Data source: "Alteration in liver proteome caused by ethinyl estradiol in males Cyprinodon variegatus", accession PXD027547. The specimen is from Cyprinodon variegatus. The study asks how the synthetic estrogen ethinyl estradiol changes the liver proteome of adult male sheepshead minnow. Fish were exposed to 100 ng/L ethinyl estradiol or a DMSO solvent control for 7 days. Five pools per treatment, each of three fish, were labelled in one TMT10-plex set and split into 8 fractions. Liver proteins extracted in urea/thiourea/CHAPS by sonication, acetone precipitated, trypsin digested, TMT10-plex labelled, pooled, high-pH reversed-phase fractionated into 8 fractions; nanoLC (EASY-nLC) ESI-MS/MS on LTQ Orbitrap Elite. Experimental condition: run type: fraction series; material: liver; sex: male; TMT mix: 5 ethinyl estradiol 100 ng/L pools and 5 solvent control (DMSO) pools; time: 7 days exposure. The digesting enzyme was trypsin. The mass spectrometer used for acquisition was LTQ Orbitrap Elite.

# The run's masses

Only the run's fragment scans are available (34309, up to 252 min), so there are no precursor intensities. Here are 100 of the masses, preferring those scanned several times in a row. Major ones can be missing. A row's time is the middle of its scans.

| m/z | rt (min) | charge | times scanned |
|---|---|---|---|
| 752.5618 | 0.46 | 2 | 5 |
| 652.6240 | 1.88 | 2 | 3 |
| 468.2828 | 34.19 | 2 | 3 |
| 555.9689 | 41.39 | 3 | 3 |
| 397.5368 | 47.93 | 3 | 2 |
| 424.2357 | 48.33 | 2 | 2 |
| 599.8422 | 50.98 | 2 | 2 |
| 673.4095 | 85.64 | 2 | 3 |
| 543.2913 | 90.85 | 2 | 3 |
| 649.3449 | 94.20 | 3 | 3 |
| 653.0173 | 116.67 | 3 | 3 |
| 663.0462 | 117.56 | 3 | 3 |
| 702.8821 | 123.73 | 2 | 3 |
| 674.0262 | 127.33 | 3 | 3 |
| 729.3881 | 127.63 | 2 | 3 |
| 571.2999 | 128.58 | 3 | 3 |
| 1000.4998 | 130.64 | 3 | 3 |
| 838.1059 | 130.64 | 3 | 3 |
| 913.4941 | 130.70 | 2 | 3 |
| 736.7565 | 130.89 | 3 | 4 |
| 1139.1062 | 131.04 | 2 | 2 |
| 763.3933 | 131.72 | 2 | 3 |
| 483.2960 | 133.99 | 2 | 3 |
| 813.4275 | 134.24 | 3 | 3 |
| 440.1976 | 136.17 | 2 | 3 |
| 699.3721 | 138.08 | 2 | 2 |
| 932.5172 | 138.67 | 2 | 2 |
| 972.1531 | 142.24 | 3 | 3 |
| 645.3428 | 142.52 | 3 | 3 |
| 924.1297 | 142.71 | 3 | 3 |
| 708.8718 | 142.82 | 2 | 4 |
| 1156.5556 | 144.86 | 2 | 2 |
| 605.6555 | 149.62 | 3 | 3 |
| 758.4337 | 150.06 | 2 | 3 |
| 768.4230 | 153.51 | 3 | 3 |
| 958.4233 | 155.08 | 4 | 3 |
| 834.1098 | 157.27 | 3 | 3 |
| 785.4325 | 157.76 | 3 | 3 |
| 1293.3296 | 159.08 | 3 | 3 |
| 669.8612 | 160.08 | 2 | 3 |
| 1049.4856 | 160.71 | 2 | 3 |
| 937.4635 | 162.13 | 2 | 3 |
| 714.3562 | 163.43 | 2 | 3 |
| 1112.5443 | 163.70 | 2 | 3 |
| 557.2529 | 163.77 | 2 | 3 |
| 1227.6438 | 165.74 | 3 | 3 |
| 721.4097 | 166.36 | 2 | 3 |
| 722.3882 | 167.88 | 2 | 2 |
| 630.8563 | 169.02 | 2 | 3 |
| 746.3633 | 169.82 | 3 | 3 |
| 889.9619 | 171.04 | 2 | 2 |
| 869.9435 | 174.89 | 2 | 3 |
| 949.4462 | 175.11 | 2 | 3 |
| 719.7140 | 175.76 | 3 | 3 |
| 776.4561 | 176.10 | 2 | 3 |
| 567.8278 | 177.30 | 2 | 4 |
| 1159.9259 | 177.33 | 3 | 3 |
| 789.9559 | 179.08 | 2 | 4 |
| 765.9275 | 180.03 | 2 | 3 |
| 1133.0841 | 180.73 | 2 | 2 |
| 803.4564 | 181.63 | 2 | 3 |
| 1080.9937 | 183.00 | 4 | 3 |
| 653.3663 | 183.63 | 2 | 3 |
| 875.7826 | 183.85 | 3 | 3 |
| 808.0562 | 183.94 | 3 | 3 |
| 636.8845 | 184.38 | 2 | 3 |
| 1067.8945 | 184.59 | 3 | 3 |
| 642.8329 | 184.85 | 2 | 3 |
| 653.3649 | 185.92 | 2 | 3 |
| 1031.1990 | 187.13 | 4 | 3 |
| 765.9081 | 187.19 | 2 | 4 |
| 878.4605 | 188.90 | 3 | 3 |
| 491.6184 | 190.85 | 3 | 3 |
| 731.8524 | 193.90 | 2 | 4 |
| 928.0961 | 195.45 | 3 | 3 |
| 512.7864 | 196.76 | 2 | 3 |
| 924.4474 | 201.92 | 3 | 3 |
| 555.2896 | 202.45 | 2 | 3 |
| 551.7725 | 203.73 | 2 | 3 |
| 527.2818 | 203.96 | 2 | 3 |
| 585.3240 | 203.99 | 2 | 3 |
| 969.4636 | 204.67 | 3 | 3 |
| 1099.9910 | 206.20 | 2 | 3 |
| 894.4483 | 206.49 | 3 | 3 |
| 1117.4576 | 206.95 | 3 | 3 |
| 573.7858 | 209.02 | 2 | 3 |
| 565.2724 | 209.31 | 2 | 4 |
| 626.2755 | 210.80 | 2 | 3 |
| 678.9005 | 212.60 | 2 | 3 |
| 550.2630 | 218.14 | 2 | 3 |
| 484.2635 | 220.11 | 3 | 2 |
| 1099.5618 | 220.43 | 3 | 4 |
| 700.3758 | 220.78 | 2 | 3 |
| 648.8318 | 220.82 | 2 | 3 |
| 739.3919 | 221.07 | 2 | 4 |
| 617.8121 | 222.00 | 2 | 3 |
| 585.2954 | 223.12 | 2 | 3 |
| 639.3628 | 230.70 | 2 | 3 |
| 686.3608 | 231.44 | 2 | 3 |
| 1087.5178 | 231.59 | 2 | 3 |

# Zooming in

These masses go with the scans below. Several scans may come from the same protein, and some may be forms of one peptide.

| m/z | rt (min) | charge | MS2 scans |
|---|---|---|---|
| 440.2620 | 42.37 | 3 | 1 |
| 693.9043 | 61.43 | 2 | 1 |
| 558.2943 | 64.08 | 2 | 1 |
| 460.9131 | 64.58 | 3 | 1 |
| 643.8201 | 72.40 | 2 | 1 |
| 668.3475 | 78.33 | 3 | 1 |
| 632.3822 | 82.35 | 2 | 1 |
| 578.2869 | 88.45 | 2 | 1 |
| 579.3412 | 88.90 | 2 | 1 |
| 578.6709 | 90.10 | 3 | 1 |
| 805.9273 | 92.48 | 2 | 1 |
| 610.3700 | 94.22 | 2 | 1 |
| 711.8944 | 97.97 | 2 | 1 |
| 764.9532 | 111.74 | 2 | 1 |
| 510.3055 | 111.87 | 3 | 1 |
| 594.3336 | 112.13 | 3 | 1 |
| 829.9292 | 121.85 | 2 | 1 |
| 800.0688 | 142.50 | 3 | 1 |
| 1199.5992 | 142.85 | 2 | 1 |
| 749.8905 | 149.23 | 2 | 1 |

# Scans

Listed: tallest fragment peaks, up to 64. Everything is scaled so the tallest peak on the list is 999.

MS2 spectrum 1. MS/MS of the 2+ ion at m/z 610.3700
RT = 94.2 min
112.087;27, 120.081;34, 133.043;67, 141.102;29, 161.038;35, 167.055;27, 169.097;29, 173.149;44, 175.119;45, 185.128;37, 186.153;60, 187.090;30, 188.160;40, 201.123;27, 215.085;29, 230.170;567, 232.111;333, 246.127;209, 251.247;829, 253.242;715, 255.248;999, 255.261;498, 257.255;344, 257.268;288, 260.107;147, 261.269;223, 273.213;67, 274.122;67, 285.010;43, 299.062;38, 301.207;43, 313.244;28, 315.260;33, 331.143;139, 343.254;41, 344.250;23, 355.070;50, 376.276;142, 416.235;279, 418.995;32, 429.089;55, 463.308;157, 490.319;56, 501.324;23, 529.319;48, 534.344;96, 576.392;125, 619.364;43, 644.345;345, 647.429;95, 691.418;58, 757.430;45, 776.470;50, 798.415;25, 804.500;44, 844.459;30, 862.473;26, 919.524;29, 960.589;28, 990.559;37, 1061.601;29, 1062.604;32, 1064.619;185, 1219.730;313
Interpreted peaks: cleaved tag = 230.170, a1 = 273.213, b1 = 301.207, y1 = 376.276, b2 = 416.235, y2 = 463.308, a3 = 501.324, b3 = 529.319, y3 = 576.392, b4 = 644.345, y4 = 691.418, b5 = 757.430, y5 = 804.500, b6 = 844.459, y6 = 919.524, p = 1219.730
Peptide matches:
#1 (+229.16)-ADIDLSK(+229.16) - near certain

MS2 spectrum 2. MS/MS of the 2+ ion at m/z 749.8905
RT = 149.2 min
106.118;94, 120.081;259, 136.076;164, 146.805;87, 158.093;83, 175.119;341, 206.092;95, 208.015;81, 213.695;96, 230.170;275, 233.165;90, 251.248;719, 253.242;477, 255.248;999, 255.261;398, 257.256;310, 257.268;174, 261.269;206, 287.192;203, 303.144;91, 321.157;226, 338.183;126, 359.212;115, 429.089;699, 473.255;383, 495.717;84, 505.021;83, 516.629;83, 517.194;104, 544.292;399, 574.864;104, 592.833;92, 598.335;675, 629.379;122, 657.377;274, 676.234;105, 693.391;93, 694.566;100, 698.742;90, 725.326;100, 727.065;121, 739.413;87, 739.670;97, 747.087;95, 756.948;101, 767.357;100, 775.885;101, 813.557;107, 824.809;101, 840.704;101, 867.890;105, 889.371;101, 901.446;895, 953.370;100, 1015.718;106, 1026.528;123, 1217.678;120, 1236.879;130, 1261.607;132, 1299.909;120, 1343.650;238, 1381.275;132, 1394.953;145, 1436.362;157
Interpreted peaks: immonium F = 120.081, immonium Y = 136.076, y1-17 = 158.093, y1 = 175.119, cleaved tag = 230.170, b1 = 287.192, y2-17 = 321.157, y2 = 338.183, b3 = 473.255, b4 = 544.292, y4 = 598.335, a5 = 629.379, b5 = 657.377, b7 = 901.446, y8 = 1026.528
Peptide matches:
#1 (+229.16)-GADALEDFLYR - near certain

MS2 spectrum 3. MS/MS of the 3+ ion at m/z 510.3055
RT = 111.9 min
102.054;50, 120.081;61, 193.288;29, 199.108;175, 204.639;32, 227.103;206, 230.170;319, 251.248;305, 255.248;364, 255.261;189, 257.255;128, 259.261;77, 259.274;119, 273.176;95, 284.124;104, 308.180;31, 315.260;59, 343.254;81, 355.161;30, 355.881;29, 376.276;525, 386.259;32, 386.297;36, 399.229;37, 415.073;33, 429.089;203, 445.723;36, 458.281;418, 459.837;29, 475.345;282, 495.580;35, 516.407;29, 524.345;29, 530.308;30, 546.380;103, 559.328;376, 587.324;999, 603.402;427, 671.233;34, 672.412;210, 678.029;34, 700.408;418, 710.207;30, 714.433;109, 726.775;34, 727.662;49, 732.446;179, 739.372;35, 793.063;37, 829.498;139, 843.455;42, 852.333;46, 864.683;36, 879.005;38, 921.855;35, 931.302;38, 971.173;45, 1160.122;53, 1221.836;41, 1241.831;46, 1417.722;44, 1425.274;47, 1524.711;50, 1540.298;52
Interpreted peaks: immonium E = 102.054, internal PE-28 = 199.108, internal PE = 227.103, cleaved tag = 230.170, internal PEG = 284.124, a1 = 315.260, b1 = 343.254, internal PEGA = 355.161, y1 = 376.276, b2 = 458.281, y2 = 475.345, y3 = 546.380, a3 = 559.328, b3 = 587.324, y4 = 603.402, a4 = 672.412, b4 = 700.408, y5-18 = 714.433, y5 = 732.446, y6 = 829.498
Peptide matches:
#1 (+229.16)-IDELPEGAVK(+229.16) - near certain

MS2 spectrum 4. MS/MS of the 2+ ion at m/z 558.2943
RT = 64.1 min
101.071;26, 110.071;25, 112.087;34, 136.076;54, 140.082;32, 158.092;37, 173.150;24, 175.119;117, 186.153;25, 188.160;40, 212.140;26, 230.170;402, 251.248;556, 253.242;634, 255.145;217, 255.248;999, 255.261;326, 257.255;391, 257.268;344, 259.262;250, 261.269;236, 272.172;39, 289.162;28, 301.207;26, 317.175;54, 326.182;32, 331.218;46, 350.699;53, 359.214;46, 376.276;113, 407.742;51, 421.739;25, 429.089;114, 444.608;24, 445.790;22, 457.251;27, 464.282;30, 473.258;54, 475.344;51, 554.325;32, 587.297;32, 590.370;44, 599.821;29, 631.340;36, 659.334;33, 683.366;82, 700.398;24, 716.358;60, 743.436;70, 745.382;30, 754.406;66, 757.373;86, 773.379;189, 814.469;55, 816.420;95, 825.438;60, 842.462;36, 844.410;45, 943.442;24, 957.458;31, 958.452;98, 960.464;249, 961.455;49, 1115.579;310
Interpreted peaks: immonium R-17 = 112.087, y1-17 = 158.092, y1 = 175.119, cleaved tag = 230.170, y2-17 = 255.145, y2 = 272.172, y3-17 = 326.182, a1 = 331.218, b1 = 359.214, y5 = 457.251, b3 = 473.258, a4 = 631.340, b4 = 659.334, b5 = 716.358, a6 = 745.382, y8 = 757.373, b6 = 773.379, a7 = 816.420, b7 = 844.410, p = 1115.579
Peptide matches:
#1 (+229.16)-EGGWGGAPR - very likely

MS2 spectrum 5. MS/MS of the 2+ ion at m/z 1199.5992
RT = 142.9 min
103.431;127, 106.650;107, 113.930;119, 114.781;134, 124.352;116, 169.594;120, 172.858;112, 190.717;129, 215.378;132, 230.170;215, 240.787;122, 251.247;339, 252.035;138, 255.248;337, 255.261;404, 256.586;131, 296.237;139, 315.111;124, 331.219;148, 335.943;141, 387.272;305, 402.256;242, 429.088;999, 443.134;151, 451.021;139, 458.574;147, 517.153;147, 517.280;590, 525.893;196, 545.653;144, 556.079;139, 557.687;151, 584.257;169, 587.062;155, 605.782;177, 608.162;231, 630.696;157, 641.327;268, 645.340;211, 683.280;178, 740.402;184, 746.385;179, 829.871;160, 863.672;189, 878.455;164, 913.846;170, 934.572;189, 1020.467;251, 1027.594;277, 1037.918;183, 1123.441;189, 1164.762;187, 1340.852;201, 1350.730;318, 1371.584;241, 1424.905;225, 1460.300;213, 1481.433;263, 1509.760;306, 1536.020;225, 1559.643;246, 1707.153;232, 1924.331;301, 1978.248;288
Interpreted peaks: cleaved tag = 230.170, b1 = 331.219, y3 = 387.272, b2 = 402.256, b3 = 517.280, b4 = 645.340, y9 = 1027.594, y12 = 1350.730, b10 = 1371.584
Peptide matches:
#1 (+229.16)-TADQENC(+57.02)PPEPPFAIDVIR - very likely

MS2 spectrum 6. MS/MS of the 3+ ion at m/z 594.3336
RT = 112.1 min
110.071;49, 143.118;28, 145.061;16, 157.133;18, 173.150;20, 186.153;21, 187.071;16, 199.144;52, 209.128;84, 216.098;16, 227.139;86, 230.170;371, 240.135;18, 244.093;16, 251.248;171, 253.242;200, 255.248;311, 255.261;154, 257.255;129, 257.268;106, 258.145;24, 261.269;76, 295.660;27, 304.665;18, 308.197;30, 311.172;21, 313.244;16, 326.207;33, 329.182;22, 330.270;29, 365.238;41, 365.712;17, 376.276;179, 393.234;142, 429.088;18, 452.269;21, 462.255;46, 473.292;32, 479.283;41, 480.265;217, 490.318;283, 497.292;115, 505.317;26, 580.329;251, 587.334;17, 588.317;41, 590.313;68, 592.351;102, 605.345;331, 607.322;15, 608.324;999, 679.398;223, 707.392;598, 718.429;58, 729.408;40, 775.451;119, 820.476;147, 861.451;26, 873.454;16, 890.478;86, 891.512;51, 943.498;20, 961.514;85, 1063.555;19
Interpreted peaks: internal AN(+0.98) = 187.071, internal SQ = 216.098, cleaved tag = 230.170, internal AN(+0.98)G = 244.093, a1 = 365.238, y1 = 376.276, b1 = 393.234, a2 = 452.269, b2-18 = 462.255, y2-17 = 473.292, b2 = 480.265, y2 = 490.318, a3 = 580.329, y9^2+ = 587.334, y3-17 = 588.317, b3-18 = 590.313, y3 = 605.345, b3 = 608.324, a4 = 679.398, b4 = 707.392, y4 = 718.429, y5 = 775.451, b5 = 820.476, y6-17 = 873.454, y6 = 890.478, b6 = 891.512, y7-18 = 943.498, y7 = 961.514, b8 = 1063.555
Peptide matches:
#1 (+229.16)-YSQVLAN(+0.98)GLDNK(+229.16) - near certain

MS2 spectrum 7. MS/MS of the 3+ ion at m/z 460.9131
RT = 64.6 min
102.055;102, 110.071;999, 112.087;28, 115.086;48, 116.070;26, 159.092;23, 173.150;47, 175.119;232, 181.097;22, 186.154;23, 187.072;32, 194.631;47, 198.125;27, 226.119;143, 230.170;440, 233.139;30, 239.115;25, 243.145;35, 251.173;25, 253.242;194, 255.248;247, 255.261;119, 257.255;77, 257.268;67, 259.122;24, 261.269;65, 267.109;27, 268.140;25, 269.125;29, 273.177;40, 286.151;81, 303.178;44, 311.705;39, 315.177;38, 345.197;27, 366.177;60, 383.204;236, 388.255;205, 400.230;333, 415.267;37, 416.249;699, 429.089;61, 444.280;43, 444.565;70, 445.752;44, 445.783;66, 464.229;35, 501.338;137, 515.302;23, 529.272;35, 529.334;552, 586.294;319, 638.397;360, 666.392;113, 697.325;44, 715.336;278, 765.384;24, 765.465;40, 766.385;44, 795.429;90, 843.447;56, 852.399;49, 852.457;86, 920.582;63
Interpreted peaks: immonium E = 102.055, immonium H = 110.071, immonium R-17 = 112.087, immonium W = 159.092, y1 = 175.119, internal EG = 187.072, internal PQ-28 = 198.125, internal PQ = 226.119, cleaved tag = 230.170, internal HE-28 = 239.115, internal HE = 267.109, y2-17 = 286.151, y2 = 303.178, y3-17 = 383.204, a1 = 388.255, y3 = 400.230, b1 = 416.249, a2 = 501.338, y4 = 529.272, b2 = 529.334, y5 = 586.294, a3 = 638.397, b3 = 666.392, y6-18 = 697.325, y6 = 715.336, b4 = 795.429, y7 = 852.399, b5 = 852.457
Peptide matches:
#1 (+229.16)-WLHEGEPQR - near certain

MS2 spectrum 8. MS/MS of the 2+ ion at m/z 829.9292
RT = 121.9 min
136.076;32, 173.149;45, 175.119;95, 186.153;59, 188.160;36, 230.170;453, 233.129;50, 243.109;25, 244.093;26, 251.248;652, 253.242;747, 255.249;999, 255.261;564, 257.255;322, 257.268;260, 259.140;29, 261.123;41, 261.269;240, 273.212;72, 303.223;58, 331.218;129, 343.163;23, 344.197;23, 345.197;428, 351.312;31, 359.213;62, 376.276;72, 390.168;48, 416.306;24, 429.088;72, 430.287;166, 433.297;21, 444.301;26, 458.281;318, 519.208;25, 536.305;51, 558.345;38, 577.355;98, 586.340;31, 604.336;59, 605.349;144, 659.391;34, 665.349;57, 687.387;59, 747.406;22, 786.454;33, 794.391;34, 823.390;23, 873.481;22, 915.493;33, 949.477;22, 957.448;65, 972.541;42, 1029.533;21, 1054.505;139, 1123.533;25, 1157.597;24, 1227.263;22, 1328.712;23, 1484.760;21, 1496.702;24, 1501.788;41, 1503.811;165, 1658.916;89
Interpreted peaks: immonium Y = 136.076, cleaved tag = 230.170, b1 = 345.197, y1 = 376.276, internal PYE = 390.168, a2 = 430.287, b2 = 458.281, internal PYEE = 519.208, y2 = 536.305, a3 = 577.355, b3 = 605.349, y3 = 665.349, y4 = 794.391, y5 = 957.448, y6 = 1054.505
Peptide matches:
#1 (+229.16)-DLFPYEEC(+57.02)K(+229.16) - near certain

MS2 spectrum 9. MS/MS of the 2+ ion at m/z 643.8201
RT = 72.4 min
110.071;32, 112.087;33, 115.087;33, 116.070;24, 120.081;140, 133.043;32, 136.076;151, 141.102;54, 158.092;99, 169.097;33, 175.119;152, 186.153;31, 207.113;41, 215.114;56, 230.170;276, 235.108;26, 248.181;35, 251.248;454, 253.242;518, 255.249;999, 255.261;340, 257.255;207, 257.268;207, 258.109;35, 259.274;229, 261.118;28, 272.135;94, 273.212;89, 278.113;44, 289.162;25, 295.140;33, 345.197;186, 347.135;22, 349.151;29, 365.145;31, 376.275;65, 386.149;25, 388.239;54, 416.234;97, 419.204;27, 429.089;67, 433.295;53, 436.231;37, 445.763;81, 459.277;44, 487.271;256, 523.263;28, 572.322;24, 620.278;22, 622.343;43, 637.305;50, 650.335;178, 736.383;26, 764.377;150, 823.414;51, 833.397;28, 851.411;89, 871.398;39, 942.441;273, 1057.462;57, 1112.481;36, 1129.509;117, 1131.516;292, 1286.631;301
Interpreted peaks: immonium R-17 = 112.087, immonium F = 120.081, immonium Y = 136.076, y1-17 = 158.092, y1 = 175.119, y2-17 = 215.114, cleaved tag = 230.170, y3-17 = 272.135, y3 = 289.162, b1 = 345.197, internal YNS-18 = 347.135, internal AYN = 349.151, internal YNS = 365.145, a2 = 388.239, b2 = 416.234, y4-17 = 419.204, y4 = 436.231, a3 = 459.277, b3 = 487.271, y5 = 523.263, y6-17 = 620.278, a4 = 622.343, y6 = 637.305, b4 = 650.335, a5 = 736.383, b5 = 764.377, a6 = 823.414, b6-18 = 833.397, b6 = 851.411, y8 = 871.398, y9 = 942.441, p = 1286.631
Peptide matches:
#1 (+229.16)-DAAYNSFGGR - near certain

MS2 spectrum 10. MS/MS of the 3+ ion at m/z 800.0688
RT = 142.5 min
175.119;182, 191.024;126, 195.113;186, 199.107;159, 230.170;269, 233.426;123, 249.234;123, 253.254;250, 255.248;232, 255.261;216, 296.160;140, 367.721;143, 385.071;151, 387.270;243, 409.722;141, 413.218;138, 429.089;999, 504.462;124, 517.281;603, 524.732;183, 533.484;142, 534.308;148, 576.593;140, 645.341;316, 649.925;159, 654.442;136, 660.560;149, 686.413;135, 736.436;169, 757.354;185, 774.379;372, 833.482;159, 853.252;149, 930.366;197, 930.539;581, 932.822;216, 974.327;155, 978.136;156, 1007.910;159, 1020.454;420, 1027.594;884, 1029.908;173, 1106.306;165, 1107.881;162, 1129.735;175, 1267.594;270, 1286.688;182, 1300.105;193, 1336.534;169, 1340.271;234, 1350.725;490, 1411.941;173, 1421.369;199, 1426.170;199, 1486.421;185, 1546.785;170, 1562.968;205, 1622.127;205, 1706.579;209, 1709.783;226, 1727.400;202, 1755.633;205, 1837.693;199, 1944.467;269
The same neutral mass as scan 5, at another charge and at about the same time. Recurring here: scan 5's b3, b4, y3, y9 and y12.
Interpreted peaks: y1 = 175.119, cleaved tag = 230.170, y3 = 387.270, internal PPFA = 413.218, b3 = 517.281, b4 = 645.341, y6 = 686.413, b5-17 = 757.354, b5 = 774.379, y7 = 833.482, y8 = 930.539, y9 = 1027.594, y12 = 1350.725
Peptide matches:
#1 (+229.16)-TADQENC(+57.02)PPEPPFAIDVIR - near certain

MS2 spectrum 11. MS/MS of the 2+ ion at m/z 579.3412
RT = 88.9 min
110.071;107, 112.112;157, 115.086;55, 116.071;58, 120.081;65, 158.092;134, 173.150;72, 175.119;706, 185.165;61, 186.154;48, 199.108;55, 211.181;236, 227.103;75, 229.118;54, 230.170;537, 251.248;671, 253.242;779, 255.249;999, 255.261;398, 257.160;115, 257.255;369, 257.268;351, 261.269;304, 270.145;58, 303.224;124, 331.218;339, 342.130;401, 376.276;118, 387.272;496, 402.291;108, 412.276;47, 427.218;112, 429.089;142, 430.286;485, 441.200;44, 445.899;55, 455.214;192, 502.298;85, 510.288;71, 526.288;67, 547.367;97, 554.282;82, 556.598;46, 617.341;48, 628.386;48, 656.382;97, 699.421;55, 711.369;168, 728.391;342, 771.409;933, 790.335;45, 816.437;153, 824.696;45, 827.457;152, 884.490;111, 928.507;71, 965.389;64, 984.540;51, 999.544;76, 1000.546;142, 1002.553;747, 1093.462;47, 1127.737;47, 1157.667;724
Interpreted peaks: y1-17 = 158.092, y1 = 175.119, cleaved tag = 230.170, y2-17 = 257.160, a1 = 303.224, b1 = 331.218, internal PED = 342.130, y3 = 387.272, a2 = 402.291, b2-18 = 412.276, b2 = 430.286, internal VPED = 441.200, internal PEDL = 455.214, y4 = 502.298, internal PEDLV = 554.282, a4 = 628.386, b4 = 656.382, y6-17 = 711.369, y6 = 728.391, b5 = 771.409, y7 = 827.457, b6 = 884.490, p = 1157.667
Peptide matches:
#1 (+229.16)-TVPEDLVR - near certain

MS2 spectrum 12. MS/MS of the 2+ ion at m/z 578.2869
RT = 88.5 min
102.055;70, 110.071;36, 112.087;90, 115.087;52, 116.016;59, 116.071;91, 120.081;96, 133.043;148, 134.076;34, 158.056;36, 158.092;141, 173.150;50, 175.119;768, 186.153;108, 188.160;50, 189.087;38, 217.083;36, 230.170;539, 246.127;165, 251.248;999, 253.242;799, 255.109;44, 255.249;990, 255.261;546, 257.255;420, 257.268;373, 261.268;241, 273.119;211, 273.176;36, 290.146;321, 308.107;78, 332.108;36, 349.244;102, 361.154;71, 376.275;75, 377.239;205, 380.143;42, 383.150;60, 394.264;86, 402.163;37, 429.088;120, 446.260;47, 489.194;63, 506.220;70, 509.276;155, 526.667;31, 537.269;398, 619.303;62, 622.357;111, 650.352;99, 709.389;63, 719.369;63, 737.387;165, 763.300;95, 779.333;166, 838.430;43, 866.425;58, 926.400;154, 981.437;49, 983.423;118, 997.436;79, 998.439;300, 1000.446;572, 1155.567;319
Interpreted peaks: immonium E = 102.055, immonium R-17 = 112.087, immonium F = 120.081, immonium C(cam) = 133.043, y1-17 = 158.092, y1 = 175.119, cleaved tag = 230.170, y2-17 = 273.119, y2 = 290.146, y3-17 = 402.163, y4-17 = 489.194, y4 = 506.220, a3 = 622.357, b3 = 650.352, a4 = 709.389, b4-18 = 719.369, b4 = 737.387, a5 = 838.430, b5 = 866.425, p = 1155.567
Peptide matches:
#1 (+229.16)-LC(+57.02)FSEDR - likely

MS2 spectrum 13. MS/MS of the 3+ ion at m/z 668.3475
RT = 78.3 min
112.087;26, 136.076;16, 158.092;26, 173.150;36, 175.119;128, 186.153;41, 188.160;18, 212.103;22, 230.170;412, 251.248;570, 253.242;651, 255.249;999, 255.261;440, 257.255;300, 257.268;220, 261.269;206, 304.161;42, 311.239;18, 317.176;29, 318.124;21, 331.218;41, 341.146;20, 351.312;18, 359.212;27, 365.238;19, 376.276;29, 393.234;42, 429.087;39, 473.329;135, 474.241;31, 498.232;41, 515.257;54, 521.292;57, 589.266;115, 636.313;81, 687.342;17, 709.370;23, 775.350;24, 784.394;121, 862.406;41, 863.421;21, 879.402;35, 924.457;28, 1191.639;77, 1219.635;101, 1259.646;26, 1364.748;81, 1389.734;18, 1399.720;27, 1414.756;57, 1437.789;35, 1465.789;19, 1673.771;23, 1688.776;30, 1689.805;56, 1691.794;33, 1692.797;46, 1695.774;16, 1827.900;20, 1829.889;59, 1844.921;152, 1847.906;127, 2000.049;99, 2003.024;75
Interpreted peaks: immonium R-17 = 112.087, y1-17 = 158.092, y1 = 175.119, cleaved tag = 230.170, y2 = 304.161, a1 = 331.218, b1 = 359.212, b2 = 474.241, y4-17 = 498.232, y4 = 515.257, b3 = 589.266, y6 = 687.342, b8^2+ = 709.370, b4 = 775.350, y7 = 784.394, a6 = 1191.639, b6 = 1219.635, b8-18 = 1399.720, y10 = 1414.756, p = 2003.024
Peptide matches:
#1 (+229.16)-EDDWSK(+229.16)PTAPNER - very likely

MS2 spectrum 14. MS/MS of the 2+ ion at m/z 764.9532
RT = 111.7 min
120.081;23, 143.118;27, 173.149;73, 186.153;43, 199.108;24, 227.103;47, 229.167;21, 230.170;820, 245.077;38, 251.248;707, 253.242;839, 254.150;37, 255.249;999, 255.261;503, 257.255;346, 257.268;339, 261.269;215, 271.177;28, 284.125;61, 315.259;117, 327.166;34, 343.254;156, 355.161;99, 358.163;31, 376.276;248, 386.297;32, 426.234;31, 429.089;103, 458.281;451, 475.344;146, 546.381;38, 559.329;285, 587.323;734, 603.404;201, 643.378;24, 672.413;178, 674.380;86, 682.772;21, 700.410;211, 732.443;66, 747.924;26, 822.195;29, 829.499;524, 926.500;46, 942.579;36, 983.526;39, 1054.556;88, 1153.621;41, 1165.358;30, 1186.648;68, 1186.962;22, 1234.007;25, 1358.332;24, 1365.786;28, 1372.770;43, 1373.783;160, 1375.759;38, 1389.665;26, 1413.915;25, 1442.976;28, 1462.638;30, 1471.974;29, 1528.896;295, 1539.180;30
Same neutral mass as scan 3, at another charge and at about the same time. Shared peaks include that scan's b3, b4, y1, y2, y3, y4, y5 and y6.
Interpreted peaks: cleaved tag = 230.170, internal PEG = 284.125, a1 = 315.259, b1 = 343.254, internal PEGA = 355.161, internal DEL = 358.163, y1 = 376.276, b2 = 458.281, y2 = 475.344, y3 = 546.381, a3 = 559.329, b3 = 587.323, y4 = 603.404, a4 = 672.413, b4 = 700.410, y5 = 732.443, y6 = 829.499, b6 = 926.500, y7 = 942.579, b7 = 983.526, b8 = 1054.556, b9 = 1153.621, y9 = 1186.648, p = 1528.896
Peptide matches:
#1 (+229.16)-IDELPEGAVK(+229.16) - near certain

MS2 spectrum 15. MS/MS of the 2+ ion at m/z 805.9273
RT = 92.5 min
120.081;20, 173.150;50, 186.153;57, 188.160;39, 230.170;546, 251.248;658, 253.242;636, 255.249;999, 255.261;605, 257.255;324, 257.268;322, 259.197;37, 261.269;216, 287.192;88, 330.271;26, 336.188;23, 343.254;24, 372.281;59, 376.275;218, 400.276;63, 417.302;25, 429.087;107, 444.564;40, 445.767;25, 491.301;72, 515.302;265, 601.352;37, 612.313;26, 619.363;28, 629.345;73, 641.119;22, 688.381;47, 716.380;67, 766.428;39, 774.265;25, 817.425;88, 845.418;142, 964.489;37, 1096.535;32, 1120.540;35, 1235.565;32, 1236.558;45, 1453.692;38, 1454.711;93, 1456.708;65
Interpreted peaks: immonium F = 120.081, cleaved tag = 230.170, a1 = 259.197, b1 = 287.192, a2 = 372.281, y1 = 376.275, b2 = 400.276, y2 = 491.301, b3 = 515.302, y3-18 = 601.352, b4-17 = 612.313, y3 = 619.363, b4 = 629.345, a5 = 688.381, b5 = 716.380, y4 = 766.428, a6 = 817.425, b6 = 845.418, y6-18 = 964.489, y7 = 1096.535, b8 = 1120.540, b9 = 1235.565, b9 M+1 = 1236.558
Peptide matches:
#1 (+229.16)-GLDNSEFQDK(+229.16) - near certain

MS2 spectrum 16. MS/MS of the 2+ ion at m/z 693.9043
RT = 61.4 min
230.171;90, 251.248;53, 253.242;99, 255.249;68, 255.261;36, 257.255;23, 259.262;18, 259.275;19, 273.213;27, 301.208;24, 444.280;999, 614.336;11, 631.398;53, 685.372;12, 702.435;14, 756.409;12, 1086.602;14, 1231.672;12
Interpreted peaks: cleaved tag = 230.171, a1 = 273.213, b1 = 301.208, b4 = 614.336, y4 = 631.398, b5 = 685.372, y5 = 702.435, b6 = 756.409, y9 = 1086.602
Peptide matches:
#1 (+229.16)-APESAAPTGK(+229.16) - very likely

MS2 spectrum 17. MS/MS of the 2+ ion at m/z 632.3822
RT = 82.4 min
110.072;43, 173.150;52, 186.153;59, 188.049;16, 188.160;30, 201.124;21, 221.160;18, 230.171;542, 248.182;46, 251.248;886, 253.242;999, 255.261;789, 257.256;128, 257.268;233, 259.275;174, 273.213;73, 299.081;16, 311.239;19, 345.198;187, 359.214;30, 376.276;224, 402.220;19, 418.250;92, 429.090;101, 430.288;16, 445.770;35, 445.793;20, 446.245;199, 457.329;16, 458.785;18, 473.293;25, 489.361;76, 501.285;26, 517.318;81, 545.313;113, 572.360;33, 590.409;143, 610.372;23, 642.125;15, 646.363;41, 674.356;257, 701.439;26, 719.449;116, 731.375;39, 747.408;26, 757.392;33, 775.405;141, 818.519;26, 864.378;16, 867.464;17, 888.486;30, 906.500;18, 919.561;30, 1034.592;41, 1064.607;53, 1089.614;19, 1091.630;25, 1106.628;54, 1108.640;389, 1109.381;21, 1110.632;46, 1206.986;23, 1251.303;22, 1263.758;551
Interpreted peaks: cleaved tag = 230.171, b1 = 345.198, y1 = 376.276, a2 = 418.250, b2 = 446.245, y2 = 489.361, a3 = 517.318, b3 = 545.313, y3 = 590.409, a4 = 646.363, b4 = 674.356, y4-18 = 701.439, y4 = 719.449, a5 = 747.408, b5-18 = 757.392, b5 = 775.405, y5 = 818.519, b6 = 888.486, y6 = 919.561, p = 1263.758
Peptide matches:
#1 (+229.16)-DTVETLK(+229.16) - very likely

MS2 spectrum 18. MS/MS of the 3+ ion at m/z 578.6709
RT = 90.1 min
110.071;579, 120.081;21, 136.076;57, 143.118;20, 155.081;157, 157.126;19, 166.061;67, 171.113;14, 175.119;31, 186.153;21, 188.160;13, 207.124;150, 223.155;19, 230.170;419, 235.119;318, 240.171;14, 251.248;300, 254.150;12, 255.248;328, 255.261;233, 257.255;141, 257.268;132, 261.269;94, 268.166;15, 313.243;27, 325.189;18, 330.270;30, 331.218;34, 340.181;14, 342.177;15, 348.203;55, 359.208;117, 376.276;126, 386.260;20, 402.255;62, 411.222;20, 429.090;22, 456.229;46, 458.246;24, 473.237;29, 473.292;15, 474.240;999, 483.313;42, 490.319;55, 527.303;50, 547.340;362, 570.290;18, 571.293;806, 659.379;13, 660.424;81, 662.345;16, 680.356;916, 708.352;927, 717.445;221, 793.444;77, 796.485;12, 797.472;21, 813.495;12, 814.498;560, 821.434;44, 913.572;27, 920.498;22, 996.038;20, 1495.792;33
Interpreted peaks: immonium H = 110.071, internal GI-28 = 143.118, internal PG = 155.081, internal GI = 171.113, internal PH-28 = 207.124, cleaved tag = 230.170, internal PH = 235.119, internal VPG = 254.150, internal PGI = 268.166, internal PGIG = 325.189, a1 = 331.218, internal GIGN = 342.177, internal PHI = 348.203, y1 = 376.276, b5^2+ = 411.222, b2-18 = 456.229, y2-17 = 473.292, b2 = 474.240, y2 = 490.319, y3 = 547.340, b3 = 571.293, y4 = 660.424, a4 = 680.356, b4 = 708.352, y5 = 717.445, a5 = 793.444, y6-17 = 797.472, y6 = 814.498, b5 = 821.434, y7 = 913.572, b6 = 920.498
Peptide matches:
#1 (+229.16)-EDPHIVPGIGNK(+229.16) - near certain

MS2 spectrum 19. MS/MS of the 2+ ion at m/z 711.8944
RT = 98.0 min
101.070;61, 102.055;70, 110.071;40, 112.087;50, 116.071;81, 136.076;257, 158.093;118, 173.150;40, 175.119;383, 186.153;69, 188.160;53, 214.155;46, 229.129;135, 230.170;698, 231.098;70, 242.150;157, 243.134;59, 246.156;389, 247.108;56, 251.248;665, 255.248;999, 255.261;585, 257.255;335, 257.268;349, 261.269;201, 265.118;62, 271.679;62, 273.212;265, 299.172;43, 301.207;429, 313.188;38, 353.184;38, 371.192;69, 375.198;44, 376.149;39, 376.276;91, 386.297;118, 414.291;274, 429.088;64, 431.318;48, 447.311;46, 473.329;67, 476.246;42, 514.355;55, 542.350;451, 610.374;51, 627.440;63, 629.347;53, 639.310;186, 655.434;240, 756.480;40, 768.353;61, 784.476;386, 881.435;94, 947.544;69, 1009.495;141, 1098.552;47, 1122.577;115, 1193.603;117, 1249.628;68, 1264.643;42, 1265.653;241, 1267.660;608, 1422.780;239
Interpreted peaks: immonium Q = 101.070, immonium E = 102.055, immonium R-17 = 112.087, immonium Y = 136.076, y1-17 = 158.093, y1 = 175.119, y2-17 = 229.129, cleaved tag = 230.170, y2 = 246.156, a1 = 273.212, b1 = 301.207, internal QLE-18 = 353.184, internal QLE = 371.192, y3 = 375.198, a2 = 386.297, b2 = 414.291, y4 = 476.246, a3 = 514.355, b3 = 542.350, a4 = 627.440, y5 = 639.310, b4 = 655.434, a5 = 756.480, y6 = 768.353, b5 = 784.476, y7 = 881.435, b6 = 947.544, y8 = 1009.495, y9 = 1122.577, p = 1422.780
Peptide matches:
#1 (+229.16)-AIQLEYTEAR - near certain

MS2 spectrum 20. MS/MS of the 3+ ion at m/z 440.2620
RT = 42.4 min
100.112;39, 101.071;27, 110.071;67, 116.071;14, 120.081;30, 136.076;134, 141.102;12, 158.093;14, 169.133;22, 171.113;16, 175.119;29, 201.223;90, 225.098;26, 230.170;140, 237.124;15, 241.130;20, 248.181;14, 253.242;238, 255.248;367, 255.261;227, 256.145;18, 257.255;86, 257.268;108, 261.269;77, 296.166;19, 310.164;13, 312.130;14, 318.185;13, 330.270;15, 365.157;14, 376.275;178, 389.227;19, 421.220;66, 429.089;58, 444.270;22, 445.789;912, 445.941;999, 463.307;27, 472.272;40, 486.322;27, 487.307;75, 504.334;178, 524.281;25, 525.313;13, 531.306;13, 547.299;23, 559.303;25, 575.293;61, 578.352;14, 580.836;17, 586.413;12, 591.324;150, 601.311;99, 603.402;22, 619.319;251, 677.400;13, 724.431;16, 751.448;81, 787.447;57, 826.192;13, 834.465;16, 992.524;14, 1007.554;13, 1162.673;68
Interpreted peaks: immonium Q = 101.071, immonium Y = 136.076, cleaved tag = 230.170, a2 = 237.124, b5^2+ = 310.164, y1 = 376.275, b3 = 421.220, y2-18 = 486.322, y2-17 = 487.307, y2 = 504.334, y8^2+ = 578.352, a5 = 591.324, b5-18 = 601.311, y3 = 603.402, b5 = 619.319
Peptide matches:
#1 YTRPTPVQK(+229.16) - near certain

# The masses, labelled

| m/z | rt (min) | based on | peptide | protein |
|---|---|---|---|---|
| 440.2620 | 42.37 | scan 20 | YTRPTPVQK(+229.16) | RNA helicase (A0A3Q2DNS6) |
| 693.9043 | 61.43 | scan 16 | (+229.16)-APESAAPTGK(+229.16) | DDX39A |
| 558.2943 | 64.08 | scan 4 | (+229.16)-EGGWGGAPR | RNA helicase (A0A3Q2DNS6) |
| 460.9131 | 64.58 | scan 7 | (+229.16)-WLHEGEPQR | Cytochrome c oxidase subunit 5B, mitochondrial (A0A3Q2CEI9) |
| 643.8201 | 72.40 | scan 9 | (+229.16)-DAAYNSFGGR | RNA helicase (A0A3Q2DNS6) |
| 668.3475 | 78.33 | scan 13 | (+229.16)-EDDWSK(+229.16)PTAPNER | RNA helicase (A0A3Q2DNS6) |
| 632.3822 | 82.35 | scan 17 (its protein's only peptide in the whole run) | (+229.16)-DTVETLK(+229.16) | EGF-like domain-containing protein (A0A3Q2DQZ9) (rests on one peptide) |
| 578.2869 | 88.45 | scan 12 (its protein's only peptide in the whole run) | (+229.16)-LC(+57.02)FSEDR (uncertain) | PiggyBac transposable element-derived protein 2-like (A0A3Q2ECW4), if the peptide is right (rests on one peptide) |
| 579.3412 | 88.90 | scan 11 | (+229.16)-TVPEDLVR | Pre-mRNA-processing factor 19 (A0A3Q2CVW4) |
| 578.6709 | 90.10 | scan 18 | (+229.16)-EDPHIVPGIGNK(+229.16) | Cytochrome c oxidase subunit 5B, mitochondrial (A0A3Q2CEI9) |
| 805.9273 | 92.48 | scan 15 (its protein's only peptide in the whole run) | (+229.16)-GLDNSEFQDK(+229.16) | RNA binding motif protein 4.3 (A0A3Q2GF27) (rests on one peptide) |
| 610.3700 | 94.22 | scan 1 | (+229.16)-ADIDLSK(+229.16) | Small ribosomal subunit protein uS13 (A0A3Q2CSD2) |
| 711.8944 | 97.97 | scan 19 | (+229.16)-AIQLEYTEAR | 26S proteasome non-ATPase regulatory subunit 3 (A0A3Q2G0T1) |
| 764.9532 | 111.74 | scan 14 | (+229.16)-IDELPEGAVK(+229.16) | Heparin binding growth factor (A0A3Q2E4X4) |
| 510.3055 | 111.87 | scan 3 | (+229.16)-IDELPEGAVK(+229.16) | Heparin binding growth factor (A0A3Q2E4X4) |
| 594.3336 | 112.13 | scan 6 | (+229.16)-YSQVLAN(+0.98)GLDNK(+229.16) | Small ribosomal subunit protein uS13 (A0A3Q2CSD2) |
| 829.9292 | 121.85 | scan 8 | (+229.16)-DLFPYEEC(+57.02)K(+229.16) | Heparin binding growth factor (A0A3Q2E4X4) |
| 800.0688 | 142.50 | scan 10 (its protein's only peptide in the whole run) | (+229.16)-TADQENC(+57.02)PPEPPFAIDVIR | Solute carrier family 51 member A (A0A3Q2DUE3) (rests on one peptide) |
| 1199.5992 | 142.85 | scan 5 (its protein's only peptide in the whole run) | (+229.16)-TADQENC(+57.02)PPEPPFAIDVIR | Solute carrier family 51 member A (A0A3Q2DUE3) (rests on one peptide) |
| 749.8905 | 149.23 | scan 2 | (+229.16)-GADALEDFLYR | RNA helicase (A0A3Q2DNS6) |

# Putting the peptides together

- Scans 1 and 6: 2 peptides of Small ribosomal subunit protein uS13 (A0A3Q2CSD2). These scans cover residues 48-54 and 95-106 of its 152 residues.
- Scans 2, 4, 9, 13 and 20: 5 peptides of RNA helicase (A0A3Q2DNS6). These scans cover residues 92-110, 149-161, 216-224 and 473-483 of its 673 residues.
- Scans 3, 8 and 14: 2 peptides of Heparin binding growth factor (A0A3Q2E4X4). These scans cover residues 30-39 and 62-70 of its 107 residues.
- Scans 7 and 18: 2 peptides of Cytochrome c oxidase subunit 5B, mitochondrial (A0A3Q2CEI9). These scans cover residues 72-83 and 101-109 of its 126 residues.